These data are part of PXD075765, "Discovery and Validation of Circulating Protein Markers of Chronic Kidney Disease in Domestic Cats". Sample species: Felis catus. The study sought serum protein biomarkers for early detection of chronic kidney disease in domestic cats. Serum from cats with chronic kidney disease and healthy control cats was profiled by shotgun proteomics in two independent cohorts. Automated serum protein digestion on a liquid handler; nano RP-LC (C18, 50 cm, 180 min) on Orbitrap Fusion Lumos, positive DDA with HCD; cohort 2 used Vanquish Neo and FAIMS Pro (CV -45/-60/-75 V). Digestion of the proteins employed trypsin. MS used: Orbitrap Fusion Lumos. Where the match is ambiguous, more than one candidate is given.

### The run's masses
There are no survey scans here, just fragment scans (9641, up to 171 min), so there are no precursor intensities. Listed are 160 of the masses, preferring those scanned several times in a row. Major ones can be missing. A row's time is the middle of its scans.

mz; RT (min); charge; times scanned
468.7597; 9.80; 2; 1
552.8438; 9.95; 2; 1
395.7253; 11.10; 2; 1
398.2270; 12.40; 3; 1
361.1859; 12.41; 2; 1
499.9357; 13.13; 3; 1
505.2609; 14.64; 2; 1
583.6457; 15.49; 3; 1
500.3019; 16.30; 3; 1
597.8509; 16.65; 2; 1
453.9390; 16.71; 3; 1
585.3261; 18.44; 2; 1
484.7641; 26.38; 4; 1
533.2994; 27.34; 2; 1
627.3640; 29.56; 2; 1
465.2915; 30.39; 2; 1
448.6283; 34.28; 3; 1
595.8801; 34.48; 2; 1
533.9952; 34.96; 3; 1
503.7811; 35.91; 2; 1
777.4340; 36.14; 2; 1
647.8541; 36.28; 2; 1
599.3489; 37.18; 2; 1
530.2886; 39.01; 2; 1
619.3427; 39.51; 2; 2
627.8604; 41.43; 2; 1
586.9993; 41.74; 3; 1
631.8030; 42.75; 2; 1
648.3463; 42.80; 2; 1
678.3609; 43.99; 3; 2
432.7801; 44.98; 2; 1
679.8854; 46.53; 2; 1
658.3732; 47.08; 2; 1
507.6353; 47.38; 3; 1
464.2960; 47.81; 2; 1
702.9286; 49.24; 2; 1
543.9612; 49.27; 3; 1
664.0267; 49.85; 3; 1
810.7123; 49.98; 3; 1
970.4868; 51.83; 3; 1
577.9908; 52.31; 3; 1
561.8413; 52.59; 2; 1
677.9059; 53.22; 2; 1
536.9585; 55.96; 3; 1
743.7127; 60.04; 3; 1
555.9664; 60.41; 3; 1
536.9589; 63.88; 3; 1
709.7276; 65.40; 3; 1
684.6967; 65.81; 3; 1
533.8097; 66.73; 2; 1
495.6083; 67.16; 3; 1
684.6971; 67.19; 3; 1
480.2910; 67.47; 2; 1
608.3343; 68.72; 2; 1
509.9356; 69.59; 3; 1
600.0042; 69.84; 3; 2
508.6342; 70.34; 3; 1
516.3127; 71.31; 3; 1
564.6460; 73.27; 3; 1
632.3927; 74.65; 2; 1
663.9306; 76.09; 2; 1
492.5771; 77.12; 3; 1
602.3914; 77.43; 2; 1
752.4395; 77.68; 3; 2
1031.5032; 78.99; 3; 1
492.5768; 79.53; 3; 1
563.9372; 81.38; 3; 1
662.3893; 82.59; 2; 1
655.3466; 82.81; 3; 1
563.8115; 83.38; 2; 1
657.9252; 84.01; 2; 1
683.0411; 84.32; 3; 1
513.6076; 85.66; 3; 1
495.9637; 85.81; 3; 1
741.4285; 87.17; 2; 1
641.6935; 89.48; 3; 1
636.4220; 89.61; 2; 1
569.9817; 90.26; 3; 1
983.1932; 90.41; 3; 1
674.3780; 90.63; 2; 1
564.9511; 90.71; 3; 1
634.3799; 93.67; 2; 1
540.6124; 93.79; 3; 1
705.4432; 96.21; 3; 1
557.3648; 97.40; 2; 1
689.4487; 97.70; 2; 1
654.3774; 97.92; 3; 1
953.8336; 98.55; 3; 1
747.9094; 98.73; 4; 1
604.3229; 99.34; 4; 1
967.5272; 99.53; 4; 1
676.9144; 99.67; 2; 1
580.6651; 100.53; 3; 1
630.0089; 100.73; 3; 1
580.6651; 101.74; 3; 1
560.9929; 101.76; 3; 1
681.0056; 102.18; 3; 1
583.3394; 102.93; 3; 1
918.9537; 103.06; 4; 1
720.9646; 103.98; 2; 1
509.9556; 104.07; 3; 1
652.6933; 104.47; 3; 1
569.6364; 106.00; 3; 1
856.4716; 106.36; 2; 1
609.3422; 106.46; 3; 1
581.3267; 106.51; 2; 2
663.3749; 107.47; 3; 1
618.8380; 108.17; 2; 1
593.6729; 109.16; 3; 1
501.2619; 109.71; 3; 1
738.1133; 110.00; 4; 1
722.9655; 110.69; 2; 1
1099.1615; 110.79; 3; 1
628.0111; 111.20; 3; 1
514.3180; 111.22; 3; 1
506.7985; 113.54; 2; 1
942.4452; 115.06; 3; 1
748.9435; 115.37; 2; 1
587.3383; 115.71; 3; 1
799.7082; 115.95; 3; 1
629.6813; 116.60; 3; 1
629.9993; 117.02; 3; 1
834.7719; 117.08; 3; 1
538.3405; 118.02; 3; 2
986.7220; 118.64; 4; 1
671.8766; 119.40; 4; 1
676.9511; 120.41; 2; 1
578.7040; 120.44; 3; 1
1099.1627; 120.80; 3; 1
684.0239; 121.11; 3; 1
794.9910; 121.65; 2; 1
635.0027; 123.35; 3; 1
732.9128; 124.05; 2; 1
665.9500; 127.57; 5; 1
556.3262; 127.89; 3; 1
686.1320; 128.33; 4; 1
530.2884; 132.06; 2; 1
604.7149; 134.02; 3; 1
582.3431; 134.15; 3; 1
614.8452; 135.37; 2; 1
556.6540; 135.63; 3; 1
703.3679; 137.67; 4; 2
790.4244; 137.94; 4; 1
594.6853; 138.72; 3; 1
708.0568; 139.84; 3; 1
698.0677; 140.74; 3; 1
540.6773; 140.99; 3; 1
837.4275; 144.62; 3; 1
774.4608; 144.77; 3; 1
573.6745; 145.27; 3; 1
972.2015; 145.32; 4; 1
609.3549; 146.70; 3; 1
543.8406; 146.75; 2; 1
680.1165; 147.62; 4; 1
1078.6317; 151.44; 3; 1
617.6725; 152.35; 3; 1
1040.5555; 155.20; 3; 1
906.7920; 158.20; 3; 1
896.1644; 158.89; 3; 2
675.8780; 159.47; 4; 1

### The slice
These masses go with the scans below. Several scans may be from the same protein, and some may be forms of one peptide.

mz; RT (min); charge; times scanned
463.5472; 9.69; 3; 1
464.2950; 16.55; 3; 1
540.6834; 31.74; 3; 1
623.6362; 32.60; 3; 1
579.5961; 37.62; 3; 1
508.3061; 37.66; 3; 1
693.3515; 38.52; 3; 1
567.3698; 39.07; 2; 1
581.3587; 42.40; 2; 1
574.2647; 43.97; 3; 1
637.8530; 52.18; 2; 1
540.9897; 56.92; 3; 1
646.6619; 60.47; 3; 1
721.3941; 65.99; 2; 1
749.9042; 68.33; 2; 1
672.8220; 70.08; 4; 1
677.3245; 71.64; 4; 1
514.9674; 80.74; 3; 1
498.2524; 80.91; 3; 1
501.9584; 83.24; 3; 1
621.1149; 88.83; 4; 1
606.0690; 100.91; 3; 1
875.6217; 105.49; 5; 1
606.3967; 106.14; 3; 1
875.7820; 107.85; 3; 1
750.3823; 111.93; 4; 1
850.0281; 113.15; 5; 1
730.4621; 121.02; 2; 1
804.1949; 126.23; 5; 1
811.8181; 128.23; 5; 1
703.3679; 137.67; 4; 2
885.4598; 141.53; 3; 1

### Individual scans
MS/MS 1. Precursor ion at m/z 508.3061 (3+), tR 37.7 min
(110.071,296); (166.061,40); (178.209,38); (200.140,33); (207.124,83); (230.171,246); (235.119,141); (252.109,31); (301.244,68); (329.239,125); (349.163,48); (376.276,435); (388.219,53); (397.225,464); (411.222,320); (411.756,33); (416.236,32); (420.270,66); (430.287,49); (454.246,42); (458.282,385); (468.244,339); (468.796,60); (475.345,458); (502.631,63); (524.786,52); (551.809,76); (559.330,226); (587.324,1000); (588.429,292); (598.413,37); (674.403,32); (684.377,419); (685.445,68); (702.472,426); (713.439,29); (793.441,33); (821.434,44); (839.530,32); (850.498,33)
Identified fragments: 376.276 is y1, 475.345 is y2, 588.429 is y3, 702.472 is y4, 839.530 is y5, 420.270 is y5 2+, 468.796 is y6 2+, 329.239 is b1, 458.282 is b2, 587.324 is b3, 684.377 is b4, 821.434 is b5, 411.222 is b5 2+, 468.244 is b6 2+, 524.786 is b7 2+, 685.445 is y4-NH3, 411.756 is y5-NH3 2+, 301.244 is a1, 430.287 is a2, 559.330 is a3, 793.441 is a5, 502.631 is precursor-NH3 3+, 207.124 is internal PH-CO, 235.119 is internal PH, 252.109 is internal HN, 349.163 is internal PHN, 110.071 is immonium H, 230.171 is intact tag
Possible sequences:
1) (tmt)-VEEPHNLVK(tmt) (99%)
Protein: Albumin (ALB, P49064)

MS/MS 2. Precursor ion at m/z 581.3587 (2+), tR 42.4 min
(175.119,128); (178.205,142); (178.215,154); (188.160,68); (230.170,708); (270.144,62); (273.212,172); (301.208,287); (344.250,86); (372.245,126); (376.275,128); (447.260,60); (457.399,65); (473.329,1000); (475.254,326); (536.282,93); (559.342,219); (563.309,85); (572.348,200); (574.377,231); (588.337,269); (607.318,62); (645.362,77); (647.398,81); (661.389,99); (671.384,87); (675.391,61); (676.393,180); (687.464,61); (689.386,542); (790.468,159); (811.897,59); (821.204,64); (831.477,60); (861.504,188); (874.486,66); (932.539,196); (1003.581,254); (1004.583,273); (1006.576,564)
Identified fragments: 376.275 is y1, 473.329 is y2, 574.377 is y3, 687.464 is y4, 790.468 is y5, 861.504 is y6, 301.208 is b1, 372.245 is b2, 475.254 is b3, 588.337 is b4, 689.386 is b5, 273.212 is a1, 344.250 is a2, 447.260 is a3, 661.389 is a5, 572.348 is precursor-H2O 2+, 230.170 is intact tag
Possible sequences:
1) (tmt)-AACLTPK(tmt) (99%)
Protein: Albumin (ALB, P49064)

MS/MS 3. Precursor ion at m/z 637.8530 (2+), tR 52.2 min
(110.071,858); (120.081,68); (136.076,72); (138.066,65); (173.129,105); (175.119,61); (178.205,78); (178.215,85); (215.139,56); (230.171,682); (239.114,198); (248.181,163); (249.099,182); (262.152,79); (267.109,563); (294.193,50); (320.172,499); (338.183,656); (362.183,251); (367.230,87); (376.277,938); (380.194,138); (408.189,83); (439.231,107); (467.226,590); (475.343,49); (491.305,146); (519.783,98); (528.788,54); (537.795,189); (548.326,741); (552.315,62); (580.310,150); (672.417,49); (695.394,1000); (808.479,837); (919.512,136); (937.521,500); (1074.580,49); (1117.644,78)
Identified fragments: 376.277 is y1, 491.305 is y2, 548.326 is y3, 695.394 is y4, 808.479 is y5, 937.521 is y6, 1074.580 is y7, 537.795 is y7 2+, 338.183 is b3, 467.226 is b4, 580.310 is b5, 919.512 is y6-H2O, 528.788 is y7-H2O 2+, 320.172 is b3-H2O, 173.129 is a2, 439.231 is a4, 552.315 is a5, 239.114 is internal HE-CO, 249.099 is internal HE-H2O, 267.109 is internal HE, 362.183 is internal LHE-H2O, 380.194 is internal LHE, 110.071 is immonium H, 120.081 is immonium F, 230.171 is intact tag
Possible sequences:
1) SLHELFGDK(tmt) (99%)
Protein: a variant or close relative of Albumin (ALB, P49064)

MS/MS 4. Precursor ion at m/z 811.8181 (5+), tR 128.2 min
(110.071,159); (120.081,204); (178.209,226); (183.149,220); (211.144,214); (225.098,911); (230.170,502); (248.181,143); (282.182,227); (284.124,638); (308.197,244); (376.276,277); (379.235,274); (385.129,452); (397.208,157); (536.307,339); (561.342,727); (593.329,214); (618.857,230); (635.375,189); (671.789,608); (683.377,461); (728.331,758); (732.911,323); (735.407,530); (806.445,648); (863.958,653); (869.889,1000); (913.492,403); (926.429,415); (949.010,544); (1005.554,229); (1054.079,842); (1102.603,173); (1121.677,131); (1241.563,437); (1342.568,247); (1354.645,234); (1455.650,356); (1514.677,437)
Identified fragments: 376.276 is y1, 536.307 is y2, 635.375 is y3, 1121.677 is y5, 561.342 is y5 2+, 618.857 is y6 2+, 683.377 is y7 2+, 732.911 is y8 2+, 806.445 is y9 2+, 863.958 is y10 2+, 913.492 is y11 2+, 949.010 is y12 2+, 1005.554 is y13 2+, 1054.079 is y14 2+, 1102.603 is y15 2+, 735.407 is y15 3+, 225.098 is b2, 385.129 is b3, 1342.568 is b11, 671.789 is b11 2+, 1455.650 is b12, 728.331 is b12 2+, 869.889 is b15 2+, 926.429 is b16 2+, 284.124 is b5-H2O 2+, 183.149 is internal LP-CO, 211.144 is internal LP, 282.182 is internal LPA, 308.197 is internal LPP, 379.235 is internal PPLA, 397.208 is internal LPAD, 593.329 is internal PPLAVD, 110.071 is immonium H, 120.081 is immonium F, 230.170 is intact tag
Possible sequences:
1) SHC(cam)ISEVERDELPADLPPLAVDFVEDK(tmt)EVC(cam)K(tmt) (99%)
Protein: Albumin (ALB, P49064)

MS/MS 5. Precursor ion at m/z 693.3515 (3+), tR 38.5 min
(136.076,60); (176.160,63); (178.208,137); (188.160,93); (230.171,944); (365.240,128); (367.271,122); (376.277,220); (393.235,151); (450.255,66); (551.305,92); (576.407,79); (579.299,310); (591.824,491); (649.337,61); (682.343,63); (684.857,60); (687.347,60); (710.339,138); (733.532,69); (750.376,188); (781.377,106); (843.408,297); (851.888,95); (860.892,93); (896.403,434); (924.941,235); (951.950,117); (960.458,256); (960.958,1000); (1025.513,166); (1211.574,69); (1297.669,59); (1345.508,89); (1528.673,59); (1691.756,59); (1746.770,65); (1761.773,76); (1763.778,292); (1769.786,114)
Identified fragments: 376.277 is y1, 733.532 is y2, 367.271 is y2 2+, 591.824 is y5 2+, 1297.669 is y6, 649.337 is y6 2+, 684.857 is y7 2+, 750.376 is y8 2+, 843.408 is y10 2+, 393.235 is b1, 450.255 is b2, 579.299 is b3, 710.339 is b4, 781.377 is b5, 896.403 is b6, 1345.508 is b9, 851.888 is b10 2+, 365.240 is a1, 551.305 is a3, 682.343 is a4, 687.347 is precursor-H2O 3+, 136.076 is immonium Y, 230.171 is intact tag
Possible sequences:
1) (tmt)-YGEMADC(cam)C(cam)EK(tmt)K(tmt) (99%)
Protein: Albumin (ALB, P49064)

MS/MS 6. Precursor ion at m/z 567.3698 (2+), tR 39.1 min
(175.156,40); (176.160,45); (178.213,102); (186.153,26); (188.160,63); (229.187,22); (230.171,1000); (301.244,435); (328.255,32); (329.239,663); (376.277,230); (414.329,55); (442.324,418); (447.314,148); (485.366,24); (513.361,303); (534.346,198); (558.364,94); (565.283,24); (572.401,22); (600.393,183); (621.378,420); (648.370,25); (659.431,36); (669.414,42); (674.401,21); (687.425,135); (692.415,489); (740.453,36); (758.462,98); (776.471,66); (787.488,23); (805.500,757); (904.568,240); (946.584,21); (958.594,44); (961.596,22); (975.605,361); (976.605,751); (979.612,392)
Identified fragments: 376.277 is y1, 447.314 is y2, 534.346 is y3, 621.378 is y4, 692.415 is y5, 805.500 is y6, 329.239 is b1, 442.324 is b2, 513.361 is b3, 600.393 is b4, 687.425 is b5, 758.462 is b6, 674.401 is y5-H2O, 787.488 is y6-H2O, 669.414 is b5-H2O, 740.453 is b6-H2O, 301.244 is a1, 414.329 is a2, 485.366 is a3, 572.401 is a4, 659.431 is a5, 558.364 is precursor-H2O 2+, 230.171 is intact tag
Possible sequences:
1) (tmt)-VLASSAK(tmt) (99%)
Protein: Albumin (ALB, P49064)

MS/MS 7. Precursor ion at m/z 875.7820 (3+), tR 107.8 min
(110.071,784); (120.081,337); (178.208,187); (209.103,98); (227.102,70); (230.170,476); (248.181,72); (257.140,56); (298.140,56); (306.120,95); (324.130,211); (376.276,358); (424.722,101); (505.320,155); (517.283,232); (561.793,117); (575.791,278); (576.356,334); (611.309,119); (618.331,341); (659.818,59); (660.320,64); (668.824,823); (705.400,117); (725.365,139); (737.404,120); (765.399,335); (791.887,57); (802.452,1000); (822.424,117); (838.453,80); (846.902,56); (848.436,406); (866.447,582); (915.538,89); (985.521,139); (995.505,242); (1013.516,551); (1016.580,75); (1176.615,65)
Identified fragments: 376.276 is y1, 505.320 is y2, 576.356 is y3, 705.400 is y4, 802.452 is y5, 915.538 is y6, 1016.580 is y7, 1176.615 is y8, 517.283 is b3, 618.331 is b4, 765.399 is b5, 866.447 is b6, 1013.516 is b7, 575.791 is b8 2+, 611.309 is b9 2+, 668.824 is b10 2+, 725.365 is b11 2+, 848.436 is b6-H2O, 995.505 is b7-H2O, 659.818 is b10-H2O 2+, 846.902 is b13-H2O 2+, 737.404 is a5, 838.453 is a6, 985.521 is a7, 209.103 is internal HA, 227.102 is internal PE, 298.140 is internal PEA, 324.130 is internal HAD, 110.071 is immonium H, 120.081 is immonium F, 230.170 is intact tag, 660.320 is b10-H2O 2+ M+1
Possible sequences:
1) (tmt)-SAETFTFHADLC(cam)TLPEAEK(tmt) (99%)
Protein: Albumin (ALB, P49064)

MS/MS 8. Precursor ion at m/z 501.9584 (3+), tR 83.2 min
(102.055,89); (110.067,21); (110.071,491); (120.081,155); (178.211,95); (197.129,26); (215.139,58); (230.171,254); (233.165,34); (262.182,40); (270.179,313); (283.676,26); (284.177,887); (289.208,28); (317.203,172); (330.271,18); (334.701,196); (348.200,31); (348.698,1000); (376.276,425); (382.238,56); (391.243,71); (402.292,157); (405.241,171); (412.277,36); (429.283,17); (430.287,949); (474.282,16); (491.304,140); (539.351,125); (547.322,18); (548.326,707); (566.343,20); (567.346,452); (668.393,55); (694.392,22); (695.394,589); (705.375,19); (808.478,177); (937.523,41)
Against scan 3, the neutral mass is about 229.16 Da heavier. The peaks in common include scan 3's y1, y2, y3, y4, y5 and y6. Moved by the same mass: that scan's b3 to 567.346.
Identified fragments: 376.276 is y1, 491.304 is y2, 548.326 is y3, 695.394 is y4, 348.200 is y4 2+, 808.478 is y5, 937.523 is y6, 317.203 is b1, 430.287 is b2, 567.346 is b3, 284.177 is b3 2+, 348.698 is b4 2+, 405.241 is b5 2+, 474.282 is y2-NH3, 412.277 is b2-H2O, 289.208 is a1, 402.292 is a2, 539.351 is a3, 102.055 is immonium E, 110.071 is immonium H, 120.081 is immonium F, 230.171 is intact tag
Possible sequences:
1) (tmt)-SLHELFGDK(tmt) (99%)
Protein: a variant or close relative of Albumin (ALB, P49064)

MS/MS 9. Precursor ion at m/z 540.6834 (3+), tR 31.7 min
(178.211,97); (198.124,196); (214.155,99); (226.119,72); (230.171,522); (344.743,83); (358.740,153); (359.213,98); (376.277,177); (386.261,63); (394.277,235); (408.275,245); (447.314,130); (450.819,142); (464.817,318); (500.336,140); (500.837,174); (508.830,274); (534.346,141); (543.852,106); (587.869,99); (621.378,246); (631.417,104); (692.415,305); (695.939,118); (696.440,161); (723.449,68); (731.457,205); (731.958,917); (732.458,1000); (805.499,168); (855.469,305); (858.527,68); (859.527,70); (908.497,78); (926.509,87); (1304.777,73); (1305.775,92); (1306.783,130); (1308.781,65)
Against scan 6, the neutral mass is about 486.30 Da heavier. The peaks in common include scan 6's y1, y2, y3, y4, y5 and y6.
Identified fragments: 376.277 is y1, 447.314 is y2, 534.346 is y3, 621.378 is y4, 692.415 is y5, 805.499 is y6, 631.417 is y8 2+, 359.213 is b1, 358.740 is b2 2+, 408.275 is b3 2+, 464.817 is b4 2+, 500.336 is b5 2+, 543.852 is b6 2+, 230.171 is intact tag, 500.837 is b5 2+ M+1
Possible sequences:
1) (tmt)-EK(tmt)VLASSAK(tmt) (99%)
Protein: Albumin (ALB, P49064)

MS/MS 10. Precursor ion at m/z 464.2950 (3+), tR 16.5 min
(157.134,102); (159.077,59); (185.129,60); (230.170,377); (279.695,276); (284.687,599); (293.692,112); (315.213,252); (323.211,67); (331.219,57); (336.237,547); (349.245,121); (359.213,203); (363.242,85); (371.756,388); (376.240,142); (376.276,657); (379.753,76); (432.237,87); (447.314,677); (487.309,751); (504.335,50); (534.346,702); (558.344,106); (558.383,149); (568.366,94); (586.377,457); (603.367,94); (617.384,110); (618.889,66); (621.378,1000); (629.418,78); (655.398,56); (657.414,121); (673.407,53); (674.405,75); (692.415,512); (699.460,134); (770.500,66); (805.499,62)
Against scan 9, this peptide measures about 229.17 Da lighter. Recurring here: that scan's y1, y2, y3, y4, y5 and y6. Moved by the same mass, divided by the ion's charge: that scan's b3 2+ to 293.692.
Identified fragments: 376.276 is y1, 447.314 is y2, 534.346 is y3, 621.378 is y4, 692.415 is y5, 805.499 is y6, 487.309 is b2, 586.377 is b3, 293.692 is b3 2+, 699.460 is b4, 770.500 is b5, 603.367 is y4-H2O, 674.405 is y5-H2O, 568.366 is b3-H2O, 284.687 is b3-H2O 2+, 558.383 is a3, 157.134 is internal LA-CO, 159.077 is internal AS, 185.129 is internal LA, 230.170 is intact tag
Possible sequences:
1) EK(tmt)VLASSAK(tmt) (98%)
Protein: Albumin (ALB, P49064)

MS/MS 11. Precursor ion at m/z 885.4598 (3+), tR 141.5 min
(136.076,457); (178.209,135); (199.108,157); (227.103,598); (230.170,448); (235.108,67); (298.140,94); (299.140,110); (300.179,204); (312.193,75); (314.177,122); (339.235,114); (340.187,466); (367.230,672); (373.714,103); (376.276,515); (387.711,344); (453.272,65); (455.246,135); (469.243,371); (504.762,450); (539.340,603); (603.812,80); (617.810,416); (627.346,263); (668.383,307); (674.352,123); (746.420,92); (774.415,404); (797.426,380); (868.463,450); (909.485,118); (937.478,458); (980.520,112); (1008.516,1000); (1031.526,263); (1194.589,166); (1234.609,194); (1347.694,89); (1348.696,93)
Identified fragments: 376.276 is y1, 539.340 is y2, 668.383 is y3, 797.426 is y4, 868.463 is y5, 1031.526 is y6, 1194.589 is y7, 367.230 is b1, 627.346 is b3, 314.177 is b3 2+, 774.415 is b4, 387.711 is b4 2+, 937.478 is b5, 469.243 is b5 2+, 1008.516 is b6, 504.762 is b6 2+, 1234.609 is b8, 617.810 is b8 2+, 1347.694 is b9, 674.352 is b9 2+, 339.235 is a1, 746.420 is a4, 909.485 is a5, 980.520 is a6, 199.108 is internal PE-CO, 227.103 is internal PE, 235.108 is internal YA, 298.140 is internal APE, 340.187 is internal PEL, 453.272 is internal PELL, 136.076 is immonium Y, 230.170 is intact tag, 1348.696 is b9 M+1
Possible sequences:
1) (tmt)-HPYFYAPELLYYAEEYK(tmt) (99%)
Protein: Albumin (ALB, P49064)

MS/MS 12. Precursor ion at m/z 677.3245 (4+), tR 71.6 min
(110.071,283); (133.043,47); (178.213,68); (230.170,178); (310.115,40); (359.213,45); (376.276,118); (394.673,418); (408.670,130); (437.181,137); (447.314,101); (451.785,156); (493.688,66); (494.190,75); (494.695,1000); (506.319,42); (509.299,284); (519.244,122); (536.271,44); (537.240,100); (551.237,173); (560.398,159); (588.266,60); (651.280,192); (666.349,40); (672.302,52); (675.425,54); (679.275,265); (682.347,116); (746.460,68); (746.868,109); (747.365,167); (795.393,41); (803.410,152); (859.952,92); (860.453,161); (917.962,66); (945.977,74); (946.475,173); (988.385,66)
Identified fragments: 376.276 is y1, 447.314 is y2, 560.398 is y3, 675.425 is y4, 746.460 is y5, 451.785 is y6 2+, 509.299 is y7 2+, 682.347 is y10 2+, 746.868 is y11 2+, 803.410 is y12 2+, 859.952 is y13 2+, 945.977 is y15 2+, 359.213 is b1, 519.244 is b2, 679.275 is b3, 408.670 is b4 2+, 437.181 is b5 2+, 988.385 is b6, 494.695 is b6 2+, 551.237 is b7 2+, 672.302 is b9 2+, 651.280 is a3, 310.115 is internal HGD, 110.071 is immonium H, 133.043 is immonium C(cam), 230.170 is intact tag, 747.365 is y11 2+ M+1, 860.453 is y13 2+ M+1
Possible sequences:
1) (tmt)-EC(cam)C(cam)HGDLLEC(cam)ADDRADLAK(tmt) (99%)
Protein: Albumin (ALB, P49064)

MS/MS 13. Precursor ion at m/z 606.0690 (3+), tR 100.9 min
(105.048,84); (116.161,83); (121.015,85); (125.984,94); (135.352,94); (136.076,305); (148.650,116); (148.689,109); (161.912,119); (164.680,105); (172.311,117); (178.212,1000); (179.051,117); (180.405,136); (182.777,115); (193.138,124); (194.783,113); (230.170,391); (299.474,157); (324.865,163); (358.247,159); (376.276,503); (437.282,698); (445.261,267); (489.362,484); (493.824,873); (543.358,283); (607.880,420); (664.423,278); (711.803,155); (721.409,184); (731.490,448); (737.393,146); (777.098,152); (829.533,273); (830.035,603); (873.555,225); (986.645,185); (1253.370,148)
Identified fragments: 376.276 is y1, 489.362 is y2, 731.490 is y4, 358.247 is b2 2+, 873.555 is b4, 437.282 is b4 2+, 986.645 is b5, 493.824 is b5 2+, 543.358 is b6 2+, 607.880 is b7 2+, 664.423 is b8 2+, 230.170 is intact tag
Possible sequences:
1) (tmt)-K(tmt)QSALVELLK(tmt) (99%)
Protein: Albumin (ALB, P49064)

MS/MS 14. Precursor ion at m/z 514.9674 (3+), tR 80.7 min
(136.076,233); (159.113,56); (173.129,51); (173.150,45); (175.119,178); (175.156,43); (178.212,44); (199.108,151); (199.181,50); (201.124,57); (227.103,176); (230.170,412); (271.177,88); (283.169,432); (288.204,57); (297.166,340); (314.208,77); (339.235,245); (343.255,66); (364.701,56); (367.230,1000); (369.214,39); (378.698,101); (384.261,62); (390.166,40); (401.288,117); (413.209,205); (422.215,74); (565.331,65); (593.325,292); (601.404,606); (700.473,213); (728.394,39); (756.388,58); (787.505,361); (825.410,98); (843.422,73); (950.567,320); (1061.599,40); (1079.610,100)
Identified fragments: 175.119 is y1, 288.204 is y2, 401.288 is y3, 601.404 is y5, 700.473 is y6, 787.505 is y7, 950.567 is y8, 1079.610 is y9, 367.230 is b1, 593.325 is b3, 297.166 is b3 2+, 756.388 is b4, 378.698 is b4 2+, 843.422 is b5, 422.215 is b5 2+, 271.177 is y2-NH3, 384.261 is y3-NH3, 1061.599 is y9-H2O, 825.410 is b5-H2O, 413.209 is b5-H2O 2+, 339.235 is a1, 565.331 is a3, 728.394 is a4, 173.129 is internal SL-CO, 199.108 is internal PE-CO, 201.124 is internal SL, 227.103 is internal PE, 314.208 is internal SLL, 390.166 is internal PEY, 136.076 is immonium Y, 230.170 is intact tag
Possible sequences:
1) (tmt)-HPEYSVSLLLR (99%)
Protein: Albumin (ALB, P49064)

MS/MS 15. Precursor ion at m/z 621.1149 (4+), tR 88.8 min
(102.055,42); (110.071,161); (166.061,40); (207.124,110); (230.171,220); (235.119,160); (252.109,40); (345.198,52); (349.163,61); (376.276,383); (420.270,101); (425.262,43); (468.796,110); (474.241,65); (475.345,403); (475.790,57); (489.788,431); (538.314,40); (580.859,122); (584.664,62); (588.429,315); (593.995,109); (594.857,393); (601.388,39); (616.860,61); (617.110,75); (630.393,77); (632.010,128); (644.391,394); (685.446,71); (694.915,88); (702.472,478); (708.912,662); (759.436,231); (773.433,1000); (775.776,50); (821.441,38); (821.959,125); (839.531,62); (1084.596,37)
Compared with scan 1, this peptide measures about 958.53 Da heavier. Recurring here: that scan's y1, y2, y3, y4, y5, y5 2+ and y6 2+.
Identified fragments: 376.276 is y1, 475.345 is y2, 588.429 is y3, 702.472 is y4, 839.531 is y5, 420.270 is y5 2+, 468.796 is y6 2+, 345.198 is b1, 474.241 is b2, 489.788 is b4 2+, 538.314 is b5 2+, 594.857 is b6 2+, 644.391 is b7 2+, 708.912 is b8 2+, 773.433 is b9 2+, 821.959 is b10 2+, 593.995 is b11 3+, 632.010 is b12 3+, 685.446 is y4-NH3, 694.915 is y10-H2O 2+, 616.860 is precursor-NH3 4+, 207.124 is internal PH-CO, 235.119 is internal PH, 252.109 is internal HN, 349.163 is internal PHN, 102.055 is immonium E, 110.071 is immonium H, 230.171 is intact tag, 617.110 is precursor-NH3 4+ M+1
Possible sequences:
1) (tmt)-DEFK(tmt)PLVEEPHNLVK(tmt) (99%)
Protein: Albumin (ALB, P49064)

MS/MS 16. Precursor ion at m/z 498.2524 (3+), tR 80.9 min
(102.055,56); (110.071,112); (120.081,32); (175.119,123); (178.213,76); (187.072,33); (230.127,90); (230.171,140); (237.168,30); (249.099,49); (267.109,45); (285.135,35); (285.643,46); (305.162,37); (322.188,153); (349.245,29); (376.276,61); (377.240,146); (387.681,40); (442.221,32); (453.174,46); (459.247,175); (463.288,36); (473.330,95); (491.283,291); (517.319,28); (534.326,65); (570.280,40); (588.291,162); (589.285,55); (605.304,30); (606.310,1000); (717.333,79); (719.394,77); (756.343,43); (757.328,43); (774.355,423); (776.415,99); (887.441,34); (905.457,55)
Identified fragments: 175.119 is y1, 322.188 is y2, 459.247 is y3, 230.127 is y3 2+, 588.291 is y4, 717.333 is y5, 774.355 is y6, 387.681 is y6 2+, 887.441 is y7, 377.240 is b1, 491.283 is b2, 606.310 is b3, 719.394 is b4, 776.415 is b5, 905.457 is b6, 305.162 is y2-NH3, 442.221 is y3-NH3, 570.280 is y4-H2O, 285.643 is y4-H2O 2+, 756.343 is y6-H2O, 757.328 is y6-NH3, 589.285 is b3-NH3, 349.245 is a1, 463.288 is a2, 187.072 is internal GE, 249.099 is internal EH-H2O, 267.109 is internal EH, 285.135 is internal HF, 453.174 is internal GEEH, 102.055 is immonium E, 110.071 is immonium H, 120.081 is immonium F, 230.171 is intact tag
Possible sequences:
1) (tmt)-FNDLGEEHFR (99%)
Protein: Albumin (ALB, P49064)

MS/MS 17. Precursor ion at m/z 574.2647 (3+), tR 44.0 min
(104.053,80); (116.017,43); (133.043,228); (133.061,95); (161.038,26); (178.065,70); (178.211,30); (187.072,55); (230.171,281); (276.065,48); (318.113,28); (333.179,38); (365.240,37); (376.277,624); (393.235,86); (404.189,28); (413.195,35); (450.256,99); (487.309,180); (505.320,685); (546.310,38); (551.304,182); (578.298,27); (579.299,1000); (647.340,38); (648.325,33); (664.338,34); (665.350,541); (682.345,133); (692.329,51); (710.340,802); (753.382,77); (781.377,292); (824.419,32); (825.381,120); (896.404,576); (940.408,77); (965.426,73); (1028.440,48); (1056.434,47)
Against scan 5, this peptide measures about 357.26 Da lighter. Recurring here: that scan's b1, b2, b3, b4, b5, b6 and y1. Shifted by that mass, divided by the ion's charge: that scan's y5 2+ to 413.195 (y4 2+ here), y6 to 940.408 (y5 here).
Identified fragments: 376.277 is y1, 505.320 is y2, 665.350 is y3, 333.179 is y3 2+, 825.381 is y4, 413.195 is y4 2+, 940.408 is y5, 393.235 is b1, 450.256 is b2, 579.299 is b3, 710.340 is b4, 781.377 is b5, 896.404 is b6, 1056.434 is b7, 487.309 is y2-H2O, 647.340 is y3-H2O, 648.325 is y3-NH3, 404.189 is y4-H2O 2+, 692.329 is b4-H2O, 365.240 is a1, 551.304 is a3, 682.345 is a4, 753.382 is a5, 1028.440 is a7, 187.072 is internal GE, 276.065 is internal DC(cam), 318.113 is internal GEM, 104.053 is immonium M, 133.043 is immonium C(cam), 230.171 is intact tag
Possible sequences:
1) (tmt)-YGEMADC(cam)C(cam)EK(tmt) (99%)
Protein: Albumin (ALB, P49064)

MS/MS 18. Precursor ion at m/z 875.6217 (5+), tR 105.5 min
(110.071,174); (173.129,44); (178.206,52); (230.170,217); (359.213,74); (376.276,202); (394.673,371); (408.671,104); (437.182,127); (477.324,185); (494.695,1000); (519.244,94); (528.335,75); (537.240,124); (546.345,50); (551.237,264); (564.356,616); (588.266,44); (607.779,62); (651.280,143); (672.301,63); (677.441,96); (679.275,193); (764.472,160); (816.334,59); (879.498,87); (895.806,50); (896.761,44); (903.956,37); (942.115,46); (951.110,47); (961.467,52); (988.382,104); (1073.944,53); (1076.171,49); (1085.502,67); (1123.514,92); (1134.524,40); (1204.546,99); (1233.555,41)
Relative to scan 12, this peptide measures about 1667.80 Da heavier. The peaks in common include scan 12's b3, b4 2+, b5 2+, b6, b6 2+, b7 2+, b9 2+ and y1.
Identified fragments: 376.276 is y1, 477.324 is y2, 564.356 is y3, 677.441 is y4, 764.472 is y5, 879.498 is y6, 895.806 is y19 3+, 359.213 is b1, 519.244 is b2, 679.275 is b3, 816.334 is b4, 408.671 is b4 2+, 437.182 is b5 2+, 988.382 is b6, 494.695 is b6 2+, 551.237 is b7 2+, 607.779 is b8 2+, 672.301 is b9 2+, 1073.944 is b16 2+, 896.761 is b19 3+, 951.110 is b20 3+, 546.345 is y3-H2O, 651.280 is a3, 110.071 is immonium H, 230.170 is intact tag
Possible sequences:
1) (tmt)-EC(cam)C(cam)HGDLLEC(cam)ADDRADLAK(tmt)YIC(cam)ENQDSISTK(tmt) (99%)
Protein: Albumin (ALB, P49064)

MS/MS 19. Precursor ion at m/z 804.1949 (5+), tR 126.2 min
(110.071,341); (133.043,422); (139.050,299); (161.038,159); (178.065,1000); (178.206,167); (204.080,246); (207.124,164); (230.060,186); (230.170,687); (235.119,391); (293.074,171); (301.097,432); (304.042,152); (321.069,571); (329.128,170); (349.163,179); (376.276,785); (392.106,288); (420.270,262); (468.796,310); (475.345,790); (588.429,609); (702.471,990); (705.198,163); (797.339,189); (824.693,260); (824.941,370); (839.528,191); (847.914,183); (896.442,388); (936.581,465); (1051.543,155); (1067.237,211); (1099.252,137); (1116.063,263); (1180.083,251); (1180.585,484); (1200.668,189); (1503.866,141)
Compared with scan 15, the neutral mass is about 1535.51 Da heavier. The peaks in common include that scan's y1, y2, y3, y4, y5, y5 2+ and y6 2+.
Identified fragments: 376.276 is y1, 475.345 is y2, 588.429 is y3, 702.471 is y4, 839.528 is y5, 420.270 is y5 2+, 936.581 is y6, 468.796 is y6 2+, 1503.866 is y11, 321.069 is b2, 392.106 is b3, 705.198 is b6-H2O, 133.043 is a1, 293.074 is a2, 207.124 is internal PH-CO, 235.119 is internal PH, 329.128 is internal PAC(cam), 349.163 is internal PHN, 110.071 is immonium H, 230.170 is intact tag
Possible sequences:
1) C(cam)C(cam)ATDDPPAC(cam)YAHVFDEFK(tmt)PLVEEPHNLVK(tmt) (90%)
Protein: Albumin (ALB, P49064)

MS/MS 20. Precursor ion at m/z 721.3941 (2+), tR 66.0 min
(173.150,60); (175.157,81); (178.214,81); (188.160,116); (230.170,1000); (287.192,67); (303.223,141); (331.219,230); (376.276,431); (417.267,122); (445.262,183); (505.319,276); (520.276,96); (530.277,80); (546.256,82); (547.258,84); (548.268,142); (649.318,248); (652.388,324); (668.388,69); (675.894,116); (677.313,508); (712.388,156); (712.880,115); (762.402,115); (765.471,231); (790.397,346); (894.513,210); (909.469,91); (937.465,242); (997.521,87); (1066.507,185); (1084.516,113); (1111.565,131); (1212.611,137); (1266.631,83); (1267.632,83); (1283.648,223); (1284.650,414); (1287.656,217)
Identified fragments: 376.276 is y1, 505.319 is y2, 652.388 is y3, 765.471 is y4, 894.513 is y5, 997.521 is y6, 1111.565 is y7, 331.219 is b1, 445.262 is b2, 548.268 is b3, 677.313 is b4, 790.397 is b5, 937.465 is b6, 1066.507 is b7, 303.223 is a1, 417.267 is a2, 520.276 is a3, 649.318 is a4, 762.402 is a5, 909.469 is a6, 712.388 is precursor-H2O 2+, 712.880 is precursor-NH3 2+, 230.170 is intact tag
Possible sequences:
1) (tmt)-TNCELFEK(tmt) (99%)
Protein: Albumin (ALB, P49064)

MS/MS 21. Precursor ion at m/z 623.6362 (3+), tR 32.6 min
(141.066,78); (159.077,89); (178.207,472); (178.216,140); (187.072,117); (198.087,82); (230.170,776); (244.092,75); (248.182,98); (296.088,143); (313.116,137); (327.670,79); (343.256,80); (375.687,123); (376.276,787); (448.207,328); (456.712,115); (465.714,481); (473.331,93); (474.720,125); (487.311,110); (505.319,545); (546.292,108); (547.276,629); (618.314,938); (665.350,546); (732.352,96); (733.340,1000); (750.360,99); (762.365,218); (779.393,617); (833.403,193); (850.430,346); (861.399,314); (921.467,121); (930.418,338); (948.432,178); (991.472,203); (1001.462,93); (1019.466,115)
Identified fragments: no ion series assigned
Possible sequences: unassigned

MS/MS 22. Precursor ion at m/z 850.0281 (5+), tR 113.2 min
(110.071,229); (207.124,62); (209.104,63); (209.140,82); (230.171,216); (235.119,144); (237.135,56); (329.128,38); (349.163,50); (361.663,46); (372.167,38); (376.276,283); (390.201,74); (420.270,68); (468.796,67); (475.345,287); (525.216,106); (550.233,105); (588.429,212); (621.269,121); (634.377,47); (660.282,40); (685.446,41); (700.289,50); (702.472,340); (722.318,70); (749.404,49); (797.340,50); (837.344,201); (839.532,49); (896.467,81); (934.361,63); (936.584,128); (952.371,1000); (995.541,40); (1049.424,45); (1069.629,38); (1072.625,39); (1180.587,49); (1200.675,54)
Against scan 19, this peptide measures about 229.17 Da heavier. Shared peaks include that scan's y1, y2, y3, y4, y5, y5 2+, y6 and y6 2+. Shifted by that mass: scan 19's b2 to 550.233, b3 to 621.269.
Identified fragments: 376.276 is y1, 475.345 is y2, 588.429 is y3, 702.472 is y4, 839.532 is y5, 420.270 is y5 2+, 936.584 is y6, 468.796 is y6 2+, 390.201 is b1, 550.233 is b2, 621.269 is b3, 722.318 is b4, 837.344 is b5, 952.371 is b6, 1049.424 is b7, 685.446 is y4-NH3, 934.361 is b6-H2O, 207.124 is internal PH-CO, 209.104 is internal AH, 209.140 is internal HV-CO, 235.119 is internal PH, 237.135 is internal HV, 329.128 is internal PAC(cam), 349.163 is internal PHN, 372.167 is internal YAH, 634.377 is internal EFK(tmt), 660.282 is internal PPAC(cam)YA, 700.289 is internal PAC(cam)YAH, 749.404 is internal DEFK(tmt), 110.071 is immonium H, 230.171 is intact tag
Possible sequences:
1) (tmt)-C(cam)C(cam)ATDDPPAC(cam)YAHVFDEFK(tmt)PLVEEPHNLVK(tmt) (90%)
Protein: Albumin (ALB, P49064)

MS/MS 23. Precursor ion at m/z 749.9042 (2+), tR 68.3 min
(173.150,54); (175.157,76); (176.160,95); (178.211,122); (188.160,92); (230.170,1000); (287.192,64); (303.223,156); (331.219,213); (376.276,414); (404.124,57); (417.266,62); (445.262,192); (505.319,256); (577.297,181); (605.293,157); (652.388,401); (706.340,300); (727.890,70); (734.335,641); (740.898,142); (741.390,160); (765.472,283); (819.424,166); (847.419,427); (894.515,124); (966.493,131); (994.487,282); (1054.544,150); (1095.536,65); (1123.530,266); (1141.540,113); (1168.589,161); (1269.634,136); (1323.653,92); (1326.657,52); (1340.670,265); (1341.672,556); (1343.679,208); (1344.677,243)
Against scan 20, the neutral mass is about 57.02 Da heavier. Shared peaks include that scan's b1, b2, y1, y2, y3, y4 and y5. Shifted by that mass: that scan's b3 to 605.293, b4 to 734.335, b5 to 847.419, b6 to 994.487, b7 to 1123.530.
Identified fragments: 376.276 is y1, 505.319 is y2, 652.388 is y3, 765.472 is y4, 894.515 is y5, 1054.544 is y6, 1168.589 is y7, 331.219 is b1, 445.262 is b2, 605.293 is b3, 734.335 is b4, 847.419 is b5, 994.487 is b6, 1123.530 is b7, 303.223 is a1, 417.266 is a2, 577.297 is a3, 706.340 is a4, 819.424 is a5, 966.493 is a6, 1095.536 is a7, 740.898 is precursor-H2O 2+, 741.390 is precursor-NH3 2+, 404.124 is internal NC(cam)E, 230.170 is intact tag
Possible sequences:
1) (tmt)-TNC(cam)ELFEK(tmt) (99%)
Protein: Albumin (ALB, P49064)

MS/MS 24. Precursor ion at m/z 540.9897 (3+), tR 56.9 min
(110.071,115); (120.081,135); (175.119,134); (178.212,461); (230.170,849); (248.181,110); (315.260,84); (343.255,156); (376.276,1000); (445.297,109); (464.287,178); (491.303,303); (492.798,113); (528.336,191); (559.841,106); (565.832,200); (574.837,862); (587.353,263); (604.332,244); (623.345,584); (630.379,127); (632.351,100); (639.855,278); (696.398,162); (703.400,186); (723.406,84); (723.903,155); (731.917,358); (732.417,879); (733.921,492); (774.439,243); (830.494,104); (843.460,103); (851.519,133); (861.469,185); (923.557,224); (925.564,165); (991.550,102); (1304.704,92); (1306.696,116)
Identified fragments: 376.276 is y1, 491.303 is y2, 559.841 is y8 2+, 639.855 is y9 2+, 343.255 is b1, 604.332 is b3, 703.400 is b4, 774.439 is b5, 861.469 is b6, 565.832 is b8 2+, 623.345 is b9 2+, 630.379 is y3-NH3, 830.494 is y5-NH3, 843.460 is b6-H2O, 315.260 is a1, 230.170 is intact tag
Possible sequences:
1) (tmt)-LC(cam)TVASLRDK(tmt) (99%)
Protein: Albumin (ALB, P49064)

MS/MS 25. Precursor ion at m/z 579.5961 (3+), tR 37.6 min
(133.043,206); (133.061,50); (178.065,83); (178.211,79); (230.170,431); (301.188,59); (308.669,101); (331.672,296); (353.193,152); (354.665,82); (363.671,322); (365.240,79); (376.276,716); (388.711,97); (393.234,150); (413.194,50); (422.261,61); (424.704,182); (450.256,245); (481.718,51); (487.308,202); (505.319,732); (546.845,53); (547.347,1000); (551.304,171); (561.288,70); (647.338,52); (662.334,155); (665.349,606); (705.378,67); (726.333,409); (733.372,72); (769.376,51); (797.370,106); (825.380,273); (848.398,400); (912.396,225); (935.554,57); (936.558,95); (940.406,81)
Against scan 17, this peptide measures about 15.99 Da heavier. Recurring here: scan 17's b1, b2, y1, y2, y3, y4, y4 2+ and y5. Shifted by that mass: scan 17's b4 to 726.333, b5 to 797.370, b6 to 912.396.
Identified fragments: 376.276 is y1, 505.319 is y2, 665.349 is y3, 825.380 is y4, 413.194 is y4 2+, 940.406 is y5, 393.234 is b1, 450.256 is b2, 726.333 is b4, 797.370 is b5, 912.396 is b6, 487.308 is y2-H2O, 647.338 is y3-H2O, 561.288 is b3-H2O, 662.334 is b4-CH4SO, 733.372 is b5-CH4SO, 848.398 is b6-CH4SO, 365.240 is a1, 422.261 is a2, 551.304 is a3, 769.376 is a5, 133.043 is immonium C(cam), 230.170 is intact tag
Possible sequences:
1) (tmt)-YGEM(ox)ADC(cam)C(cam)EK(tmt) (99%)
Protein: Albumin (ALB, P49064)

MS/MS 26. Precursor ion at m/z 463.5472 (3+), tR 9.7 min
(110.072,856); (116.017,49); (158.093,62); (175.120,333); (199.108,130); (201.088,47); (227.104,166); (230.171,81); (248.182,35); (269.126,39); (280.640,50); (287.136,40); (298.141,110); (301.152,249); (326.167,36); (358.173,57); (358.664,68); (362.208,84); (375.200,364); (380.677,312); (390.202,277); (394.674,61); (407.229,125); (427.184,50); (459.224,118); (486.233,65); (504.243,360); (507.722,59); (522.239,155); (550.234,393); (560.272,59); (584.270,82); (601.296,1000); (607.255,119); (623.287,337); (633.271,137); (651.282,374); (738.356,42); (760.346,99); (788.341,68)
Identified fragments: 175.120 is y1, 375.200 is y3, 504.243 is y4, 601.296 is y5, 301.152 is y5 2+, 738.356 is y6, 390.202 is b1, 550.234 is b2, 651.282 is b3, 788.341 is b4, 394.674 is b4 2+, 507.722 is b6 2+, 158.093 is y1-NH3, 287.136 is y2-NH3, 358.173 is y3-NH3, 486.233 is y4-H2O, 584.270 is y5-NH3, 633.271 is b3-H2O, 362.208 is a1, 522.239 is a2, 623.287 is a3, 760.346 is a4, 199.108 is internal PE-CO, 201.088 is internal EA, 227.104 is internal PE, 298.141 is internal PEA, 427.184 is internal PEAE, 110.072 is immonium H, 230.171 is intact tag
Possible sequences:
1) (tmt)-C(cam)C(cam)THPEAER (99%)
Protein: Albumin (ALB, P49064)

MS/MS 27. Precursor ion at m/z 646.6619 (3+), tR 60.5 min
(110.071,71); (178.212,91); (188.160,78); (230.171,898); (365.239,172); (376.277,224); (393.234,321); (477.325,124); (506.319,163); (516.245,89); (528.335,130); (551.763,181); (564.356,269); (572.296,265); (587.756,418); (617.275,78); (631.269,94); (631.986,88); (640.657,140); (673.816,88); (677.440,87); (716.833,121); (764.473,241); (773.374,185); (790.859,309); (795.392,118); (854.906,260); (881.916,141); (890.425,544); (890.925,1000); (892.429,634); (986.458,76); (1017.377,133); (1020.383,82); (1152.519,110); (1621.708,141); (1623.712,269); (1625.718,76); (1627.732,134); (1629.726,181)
Against scan 18, the neutral mass is about 2436.11 Da lighter. Shared peaks include scan 18's y1, y2, y3, y4 and y5.
Identified fragments: 376.277 is y1, 477.325 is y2, 564.356 is y3, 677.440 is y4, 764.473 is y5, 572.296 is y8 2+, 716.833 is y10 2+, 773.374 is y11 2+, 393.234 is b1, 506.319 is b2, 795.392 is b4, 365.239 is a1, 640.657 is precursor-H2O 3+, 230.171 is intact tag
Possible sequences:
1) (tmt)-YIC(cam)ENQDSISTK(tmt) + a sodium ion in place of a proton (+21.982 Da) (site open) (90%)
Protein: Albumin (ALB, P49064)

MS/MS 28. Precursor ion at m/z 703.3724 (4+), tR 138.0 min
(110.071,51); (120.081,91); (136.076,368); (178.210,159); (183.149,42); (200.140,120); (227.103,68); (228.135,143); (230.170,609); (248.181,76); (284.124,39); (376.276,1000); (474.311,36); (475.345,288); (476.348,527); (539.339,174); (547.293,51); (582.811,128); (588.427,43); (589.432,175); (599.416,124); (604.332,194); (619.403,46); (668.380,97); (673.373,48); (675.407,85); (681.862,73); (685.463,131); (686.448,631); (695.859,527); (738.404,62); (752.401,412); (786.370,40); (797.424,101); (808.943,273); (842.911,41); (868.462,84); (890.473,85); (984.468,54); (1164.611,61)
Relative to scan 11, this peptide measures about 156.10 Da heavier. Recurring here: scan 11's y1, y2, y3, y4 and y5. Shifted by that mass, divided by the ion's charge: scan 11's b5 2+ to 547.293 (b6 2+ here), b6 to 1164.611 (b7 here), b6 2+ to 582.811 (b7 2+ here), b8 2+ to 695.859 (b9 2+ here), b9 2+ to 752.401 (b10 2+ here).
Identified fragments: 376.276 is y1, 539.339 is y2, 668.380 is y3, 797.424 is y4, 868.462 is y5, 547.293 is b6 2+, 1164.611 is b7, 582.811 is b7 2+, 695.859 is b9 2+, 752.401 is b10 2+, 808.943 is b11 2+, 890.473 is b12 2+, 227.103 is internal PE, 110.071 is immonium H, 120.081 is immonium F, 136.076 is immonium Y, 230.170 is intact tag
Possible sequences:
1) (tmt)-RHPYFYAPELLYYAEEYK(tmt) (99%)
Protein: Albumin (ALB, P49064)

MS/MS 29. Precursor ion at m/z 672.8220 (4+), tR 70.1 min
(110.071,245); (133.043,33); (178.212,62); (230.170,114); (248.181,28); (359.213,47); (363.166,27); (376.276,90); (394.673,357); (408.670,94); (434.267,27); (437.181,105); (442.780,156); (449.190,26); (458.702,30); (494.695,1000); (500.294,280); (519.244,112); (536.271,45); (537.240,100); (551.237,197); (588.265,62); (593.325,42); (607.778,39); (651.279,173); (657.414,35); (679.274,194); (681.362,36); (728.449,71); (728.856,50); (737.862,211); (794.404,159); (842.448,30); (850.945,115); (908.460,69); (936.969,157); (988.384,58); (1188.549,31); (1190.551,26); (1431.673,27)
Against scan 12, the neutral mass is about 18.01 Da lighter. Recurring here: scan 12's b2, b3, b4 2+, b5 2+, b6, b6 2+, b7 2+ and y1. Shifted by that mass, divided by the ion's charge: that scan's y4 to 657.414, y5 to 728.449, y6 2+ to 442.780, y7 2+ to 500.294, y11 2+ to 737.862.
Identified fragments: 376.276 is y1, 657.414 is y4, 728.449 is y5, 442.780 is y6 2+, 500.294 is y7 2+, 593.325 is y9 2+, 737.862 is y11 2+, 794.404 is y12 2+, 850.945 is y13 2+, 908.460 is y14 2+, 936.969 is y15 2+, 359.213 is b1, 519.244 is b2, 679.274 is b3, 408.670 is b4 2+, 437.181 is b5 2+, 988.384 is b6, 494.695 is b6 2+, 551.237 is b7 2+, 607.778 is b8 2+, 434.267 is y6-NH3 2+, 728.856 is y11-H2O 2+, 651.279 is a3, 110.071 is immonium H, 133.043 is immonium C(cam), 230.170 is intact tag
Possible sequences:
1) (tmt)-EC(cam)C(cam)HGDLLEC(cam)ADDRAD(-h2o)LAK(tmt) (85%)
Protein: Albumin (ALB, P49064)

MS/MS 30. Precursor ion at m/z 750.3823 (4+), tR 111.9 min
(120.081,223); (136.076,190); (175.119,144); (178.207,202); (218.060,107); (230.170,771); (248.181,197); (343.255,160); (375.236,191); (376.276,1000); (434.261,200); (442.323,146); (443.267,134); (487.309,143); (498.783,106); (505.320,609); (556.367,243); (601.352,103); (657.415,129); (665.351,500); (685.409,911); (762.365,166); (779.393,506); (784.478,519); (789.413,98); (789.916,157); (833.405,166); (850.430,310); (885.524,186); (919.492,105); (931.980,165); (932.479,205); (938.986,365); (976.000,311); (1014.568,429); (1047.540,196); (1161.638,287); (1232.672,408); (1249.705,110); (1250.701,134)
Identified fragments: 376.276 is y1, 505.320 is y2, 665.351 is y3, 779.393 is y4, 850.430 is y5, 932.479 is b8, 789.413 is b12 2+, 931.980 is b15 2+, 487.309 is y2-H2O, 762.365 is y4-NH3, 833.405 is y5-NH3, 120.081 is immonium F, 230.170 is intact tag, 789.916 is b12 2+ M+1
Possible sequences:
1) LVNEVTEFAK(tmt)GC(cam)VADQSAANC(cam)EK(tmt) (90%)
Protein: Albumin (ALB, P49064)

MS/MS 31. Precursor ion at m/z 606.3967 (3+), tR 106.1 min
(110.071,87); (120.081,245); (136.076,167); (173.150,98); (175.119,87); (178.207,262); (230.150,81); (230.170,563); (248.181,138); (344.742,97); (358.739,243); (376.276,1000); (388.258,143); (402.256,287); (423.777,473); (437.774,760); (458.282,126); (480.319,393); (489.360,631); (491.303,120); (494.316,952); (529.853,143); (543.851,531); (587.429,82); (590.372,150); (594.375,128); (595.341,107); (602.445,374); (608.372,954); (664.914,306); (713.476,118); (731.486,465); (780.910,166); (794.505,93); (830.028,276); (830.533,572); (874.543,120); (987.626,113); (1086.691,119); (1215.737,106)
Against scan 13, the neutral mass is about 0.98 Da heavier. Shared peaks include scan 13's y1, y2 and y4. Shifted by that mass, divided by the ion's charge: that scan's b2 2+ to 358.739, b4 to 874.543, b4 2+ to 437.774, b5 to 987.626, b5 2+ to 494.316.
Identified fragments: 376.276 is y1, 489.360 is y2, 602.445 is y3, 731.486 is y4, 587.429 is b1, 358.739 is b2 2+, 402.256 is b3 2+, 874.543 is b4, 437.774 is b4 2+, 987.626 is b5, 494.316 is b5 2+, 1086.691 is b6, 543.851 is b6 2+, 1215.737 is b7, 608.372 is b7 2+, 664.914 is b8 2+, 713.476 is y4-H2O, 230.170 is intact tag
Possible sequences:
1) (tmt)-K(tmt)Q(deam)SALVELLK(tmt) (99%)
Protein: Albumin (ALB, P49064)

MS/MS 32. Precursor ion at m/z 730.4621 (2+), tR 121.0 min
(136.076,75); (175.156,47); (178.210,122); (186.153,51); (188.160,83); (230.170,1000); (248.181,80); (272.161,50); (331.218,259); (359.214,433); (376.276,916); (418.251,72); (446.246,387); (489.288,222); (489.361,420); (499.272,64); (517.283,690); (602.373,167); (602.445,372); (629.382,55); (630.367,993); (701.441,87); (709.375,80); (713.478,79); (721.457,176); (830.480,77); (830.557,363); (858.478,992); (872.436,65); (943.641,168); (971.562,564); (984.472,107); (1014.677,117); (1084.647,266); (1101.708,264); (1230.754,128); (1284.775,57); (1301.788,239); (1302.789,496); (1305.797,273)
Against scan 31, this peptide measures about 357.26 Da lighter. Shared peaks include that scan's y1, y2 and y3. Moved by the same mass: scan 31's b4 to 517.283 (b3 here), b5 to 630.367 (b4 here), b7 to 858.478 (b6 here).
Identified fragments: 376.276 is y1, 489.361 is y2, 602.445 is y3, 830.557 is y5, 943.641 is y6, 1014.677 is y7, 1101.708 is y8, 359.214 is b1, 446.246 is b2, 517.283 is b3, 630.367 is b4, 858.478 is b6, 971.562 is b7, 1084.647 is b8, 713.478 is y4-H2O, 499.272 is b3-H2O, 331.218 is a1, 418.251 is a2, 489.288 is a3, 602.373 is a4, 830.480 is a6, 721.457 is precursor-H2O 2+, 272.161 is internal SAL, 230.170 is intact tag
Possible sequences:
1) (tmt)-Q(deam)SALVELLK(tmt) (99%)
Protein: Albumin (ALB, P49064)

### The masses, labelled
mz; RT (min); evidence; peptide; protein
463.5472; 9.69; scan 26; (tmt)-C(cam)C(cam)THPEAER; ALB
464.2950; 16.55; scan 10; EK(tmt)VLASSAK(tmt); ALB
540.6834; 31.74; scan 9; (tmt)-EK(tmt)VLASSAK(tmt); ALB
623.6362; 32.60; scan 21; unlabelled; -
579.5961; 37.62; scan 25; (tmt)-YGEM(ox)ADC(cam)C(cam)EK(tmt); ALB
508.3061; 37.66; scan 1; (tmt)-VEEPHNLVK(tmt); ALB
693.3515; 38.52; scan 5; (tmt)-YGEMADC(cam)C(cam)EK(tmt)K(tmt); ALB
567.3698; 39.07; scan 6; (tmt)-VLASSAK(tmt); ALB
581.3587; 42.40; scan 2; (tmt)-AACLTPK(tmt); ALB
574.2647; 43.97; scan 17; (tmt)-YGEMADC(cam)C(cam)EK(tmt); ALB
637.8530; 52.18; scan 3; SLHELFGDK(tmt); a variant or close relative of ALB
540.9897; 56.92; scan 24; (tmt)-LC(cam)TVASLRDK(tmt); ALB
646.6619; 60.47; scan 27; (tmt)-YIC(cam)ENQDSISTK(tmt), carrying a sodium ion in place of a proton (+21.982 Da) at an undetermined site; ALB
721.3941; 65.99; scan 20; (tmt)-TNCELFEK(tmt); ALB
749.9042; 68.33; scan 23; (tmt)-TNC(cam)ELFEK(tmt); ALB
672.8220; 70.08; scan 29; (tmt)-EC(cam)C(cam)HGDLLEC(cam)ADDRAD(-h2o)LAK(tmt); ALB
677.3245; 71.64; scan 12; (tmt)-EC(cam)C(cam)HGDLLEC(cam)ADDRADLAK(tmt); ALB
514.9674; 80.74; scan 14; (tmt)-HPEYSVSLLLR; ALB
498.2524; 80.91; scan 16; (tmt)-FNDLGEEHFR; ALB
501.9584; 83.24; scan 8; (tmt)-SLHELFGDK(tmt); a variant or close relative of ALB
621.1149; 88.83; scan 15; (tmt)-DEFK(tmt)PLVEEPHNLVK(tmt); ALB
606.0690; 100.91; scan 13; (tmt)-K(tmt)QSALVELLK(tmt); ALB
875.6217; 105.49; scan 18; (tmt)-EC(cam)C(cam)HGDLLEC(cam)ADDRADLAK(tmt)YIC(cam)ENQDSISTK(tmt); ALB
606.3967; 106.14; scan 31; (tmt)-K(tmt)Q(deam)SALVELLK(tmt); ALB
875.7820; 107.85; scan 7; (tmt)-SAETFTFHADLC(cam)TLPEAEK(tmt); ALB
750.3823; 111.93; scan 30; LVNEVTEFAK(tmt)GC(cam)VADQSAANC(cam)EK(tmt); ALB
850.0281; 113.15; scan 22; (tmt)-C(cam)C(cam)ATDDPPAC(cam)YAHVFDEFK(tmt)PLVEEPHNLVK(tmt); ALB
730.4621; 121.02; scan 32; (tmt)-Q(deam)SALVELLK(tmt); ALB
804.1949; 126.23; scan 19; C(cam)C(cam)ATDDPPAC(cam)YAHVFDEFK(tmt)PLVEEPHNLVK(tmt); ALB
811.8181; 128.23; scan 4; SHC(cam)ISEVERDELPADLPPLAVDFVEDK(tmt)EVC(cam)K(tmt); ALB
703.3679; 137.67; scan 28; (tmt)-RHPYFYAPELLYYAEEYK(tmt); ALB
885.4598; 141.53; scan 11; (tmt)-HPYFYAPELLYYAEEYK(tmt); ALB

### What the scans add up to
- Scans 1, 2, 3, 4, 5, 6, 7, 8, 9, 10, 11, 12, 13, 14, 15, 16, 17, 18, 19, 20, 22, 23, 24, 25, 26, 27, 28, 29, 30, 31 and 32: 24 peptides of Albumin (ALB, P49064) or of its close relatives.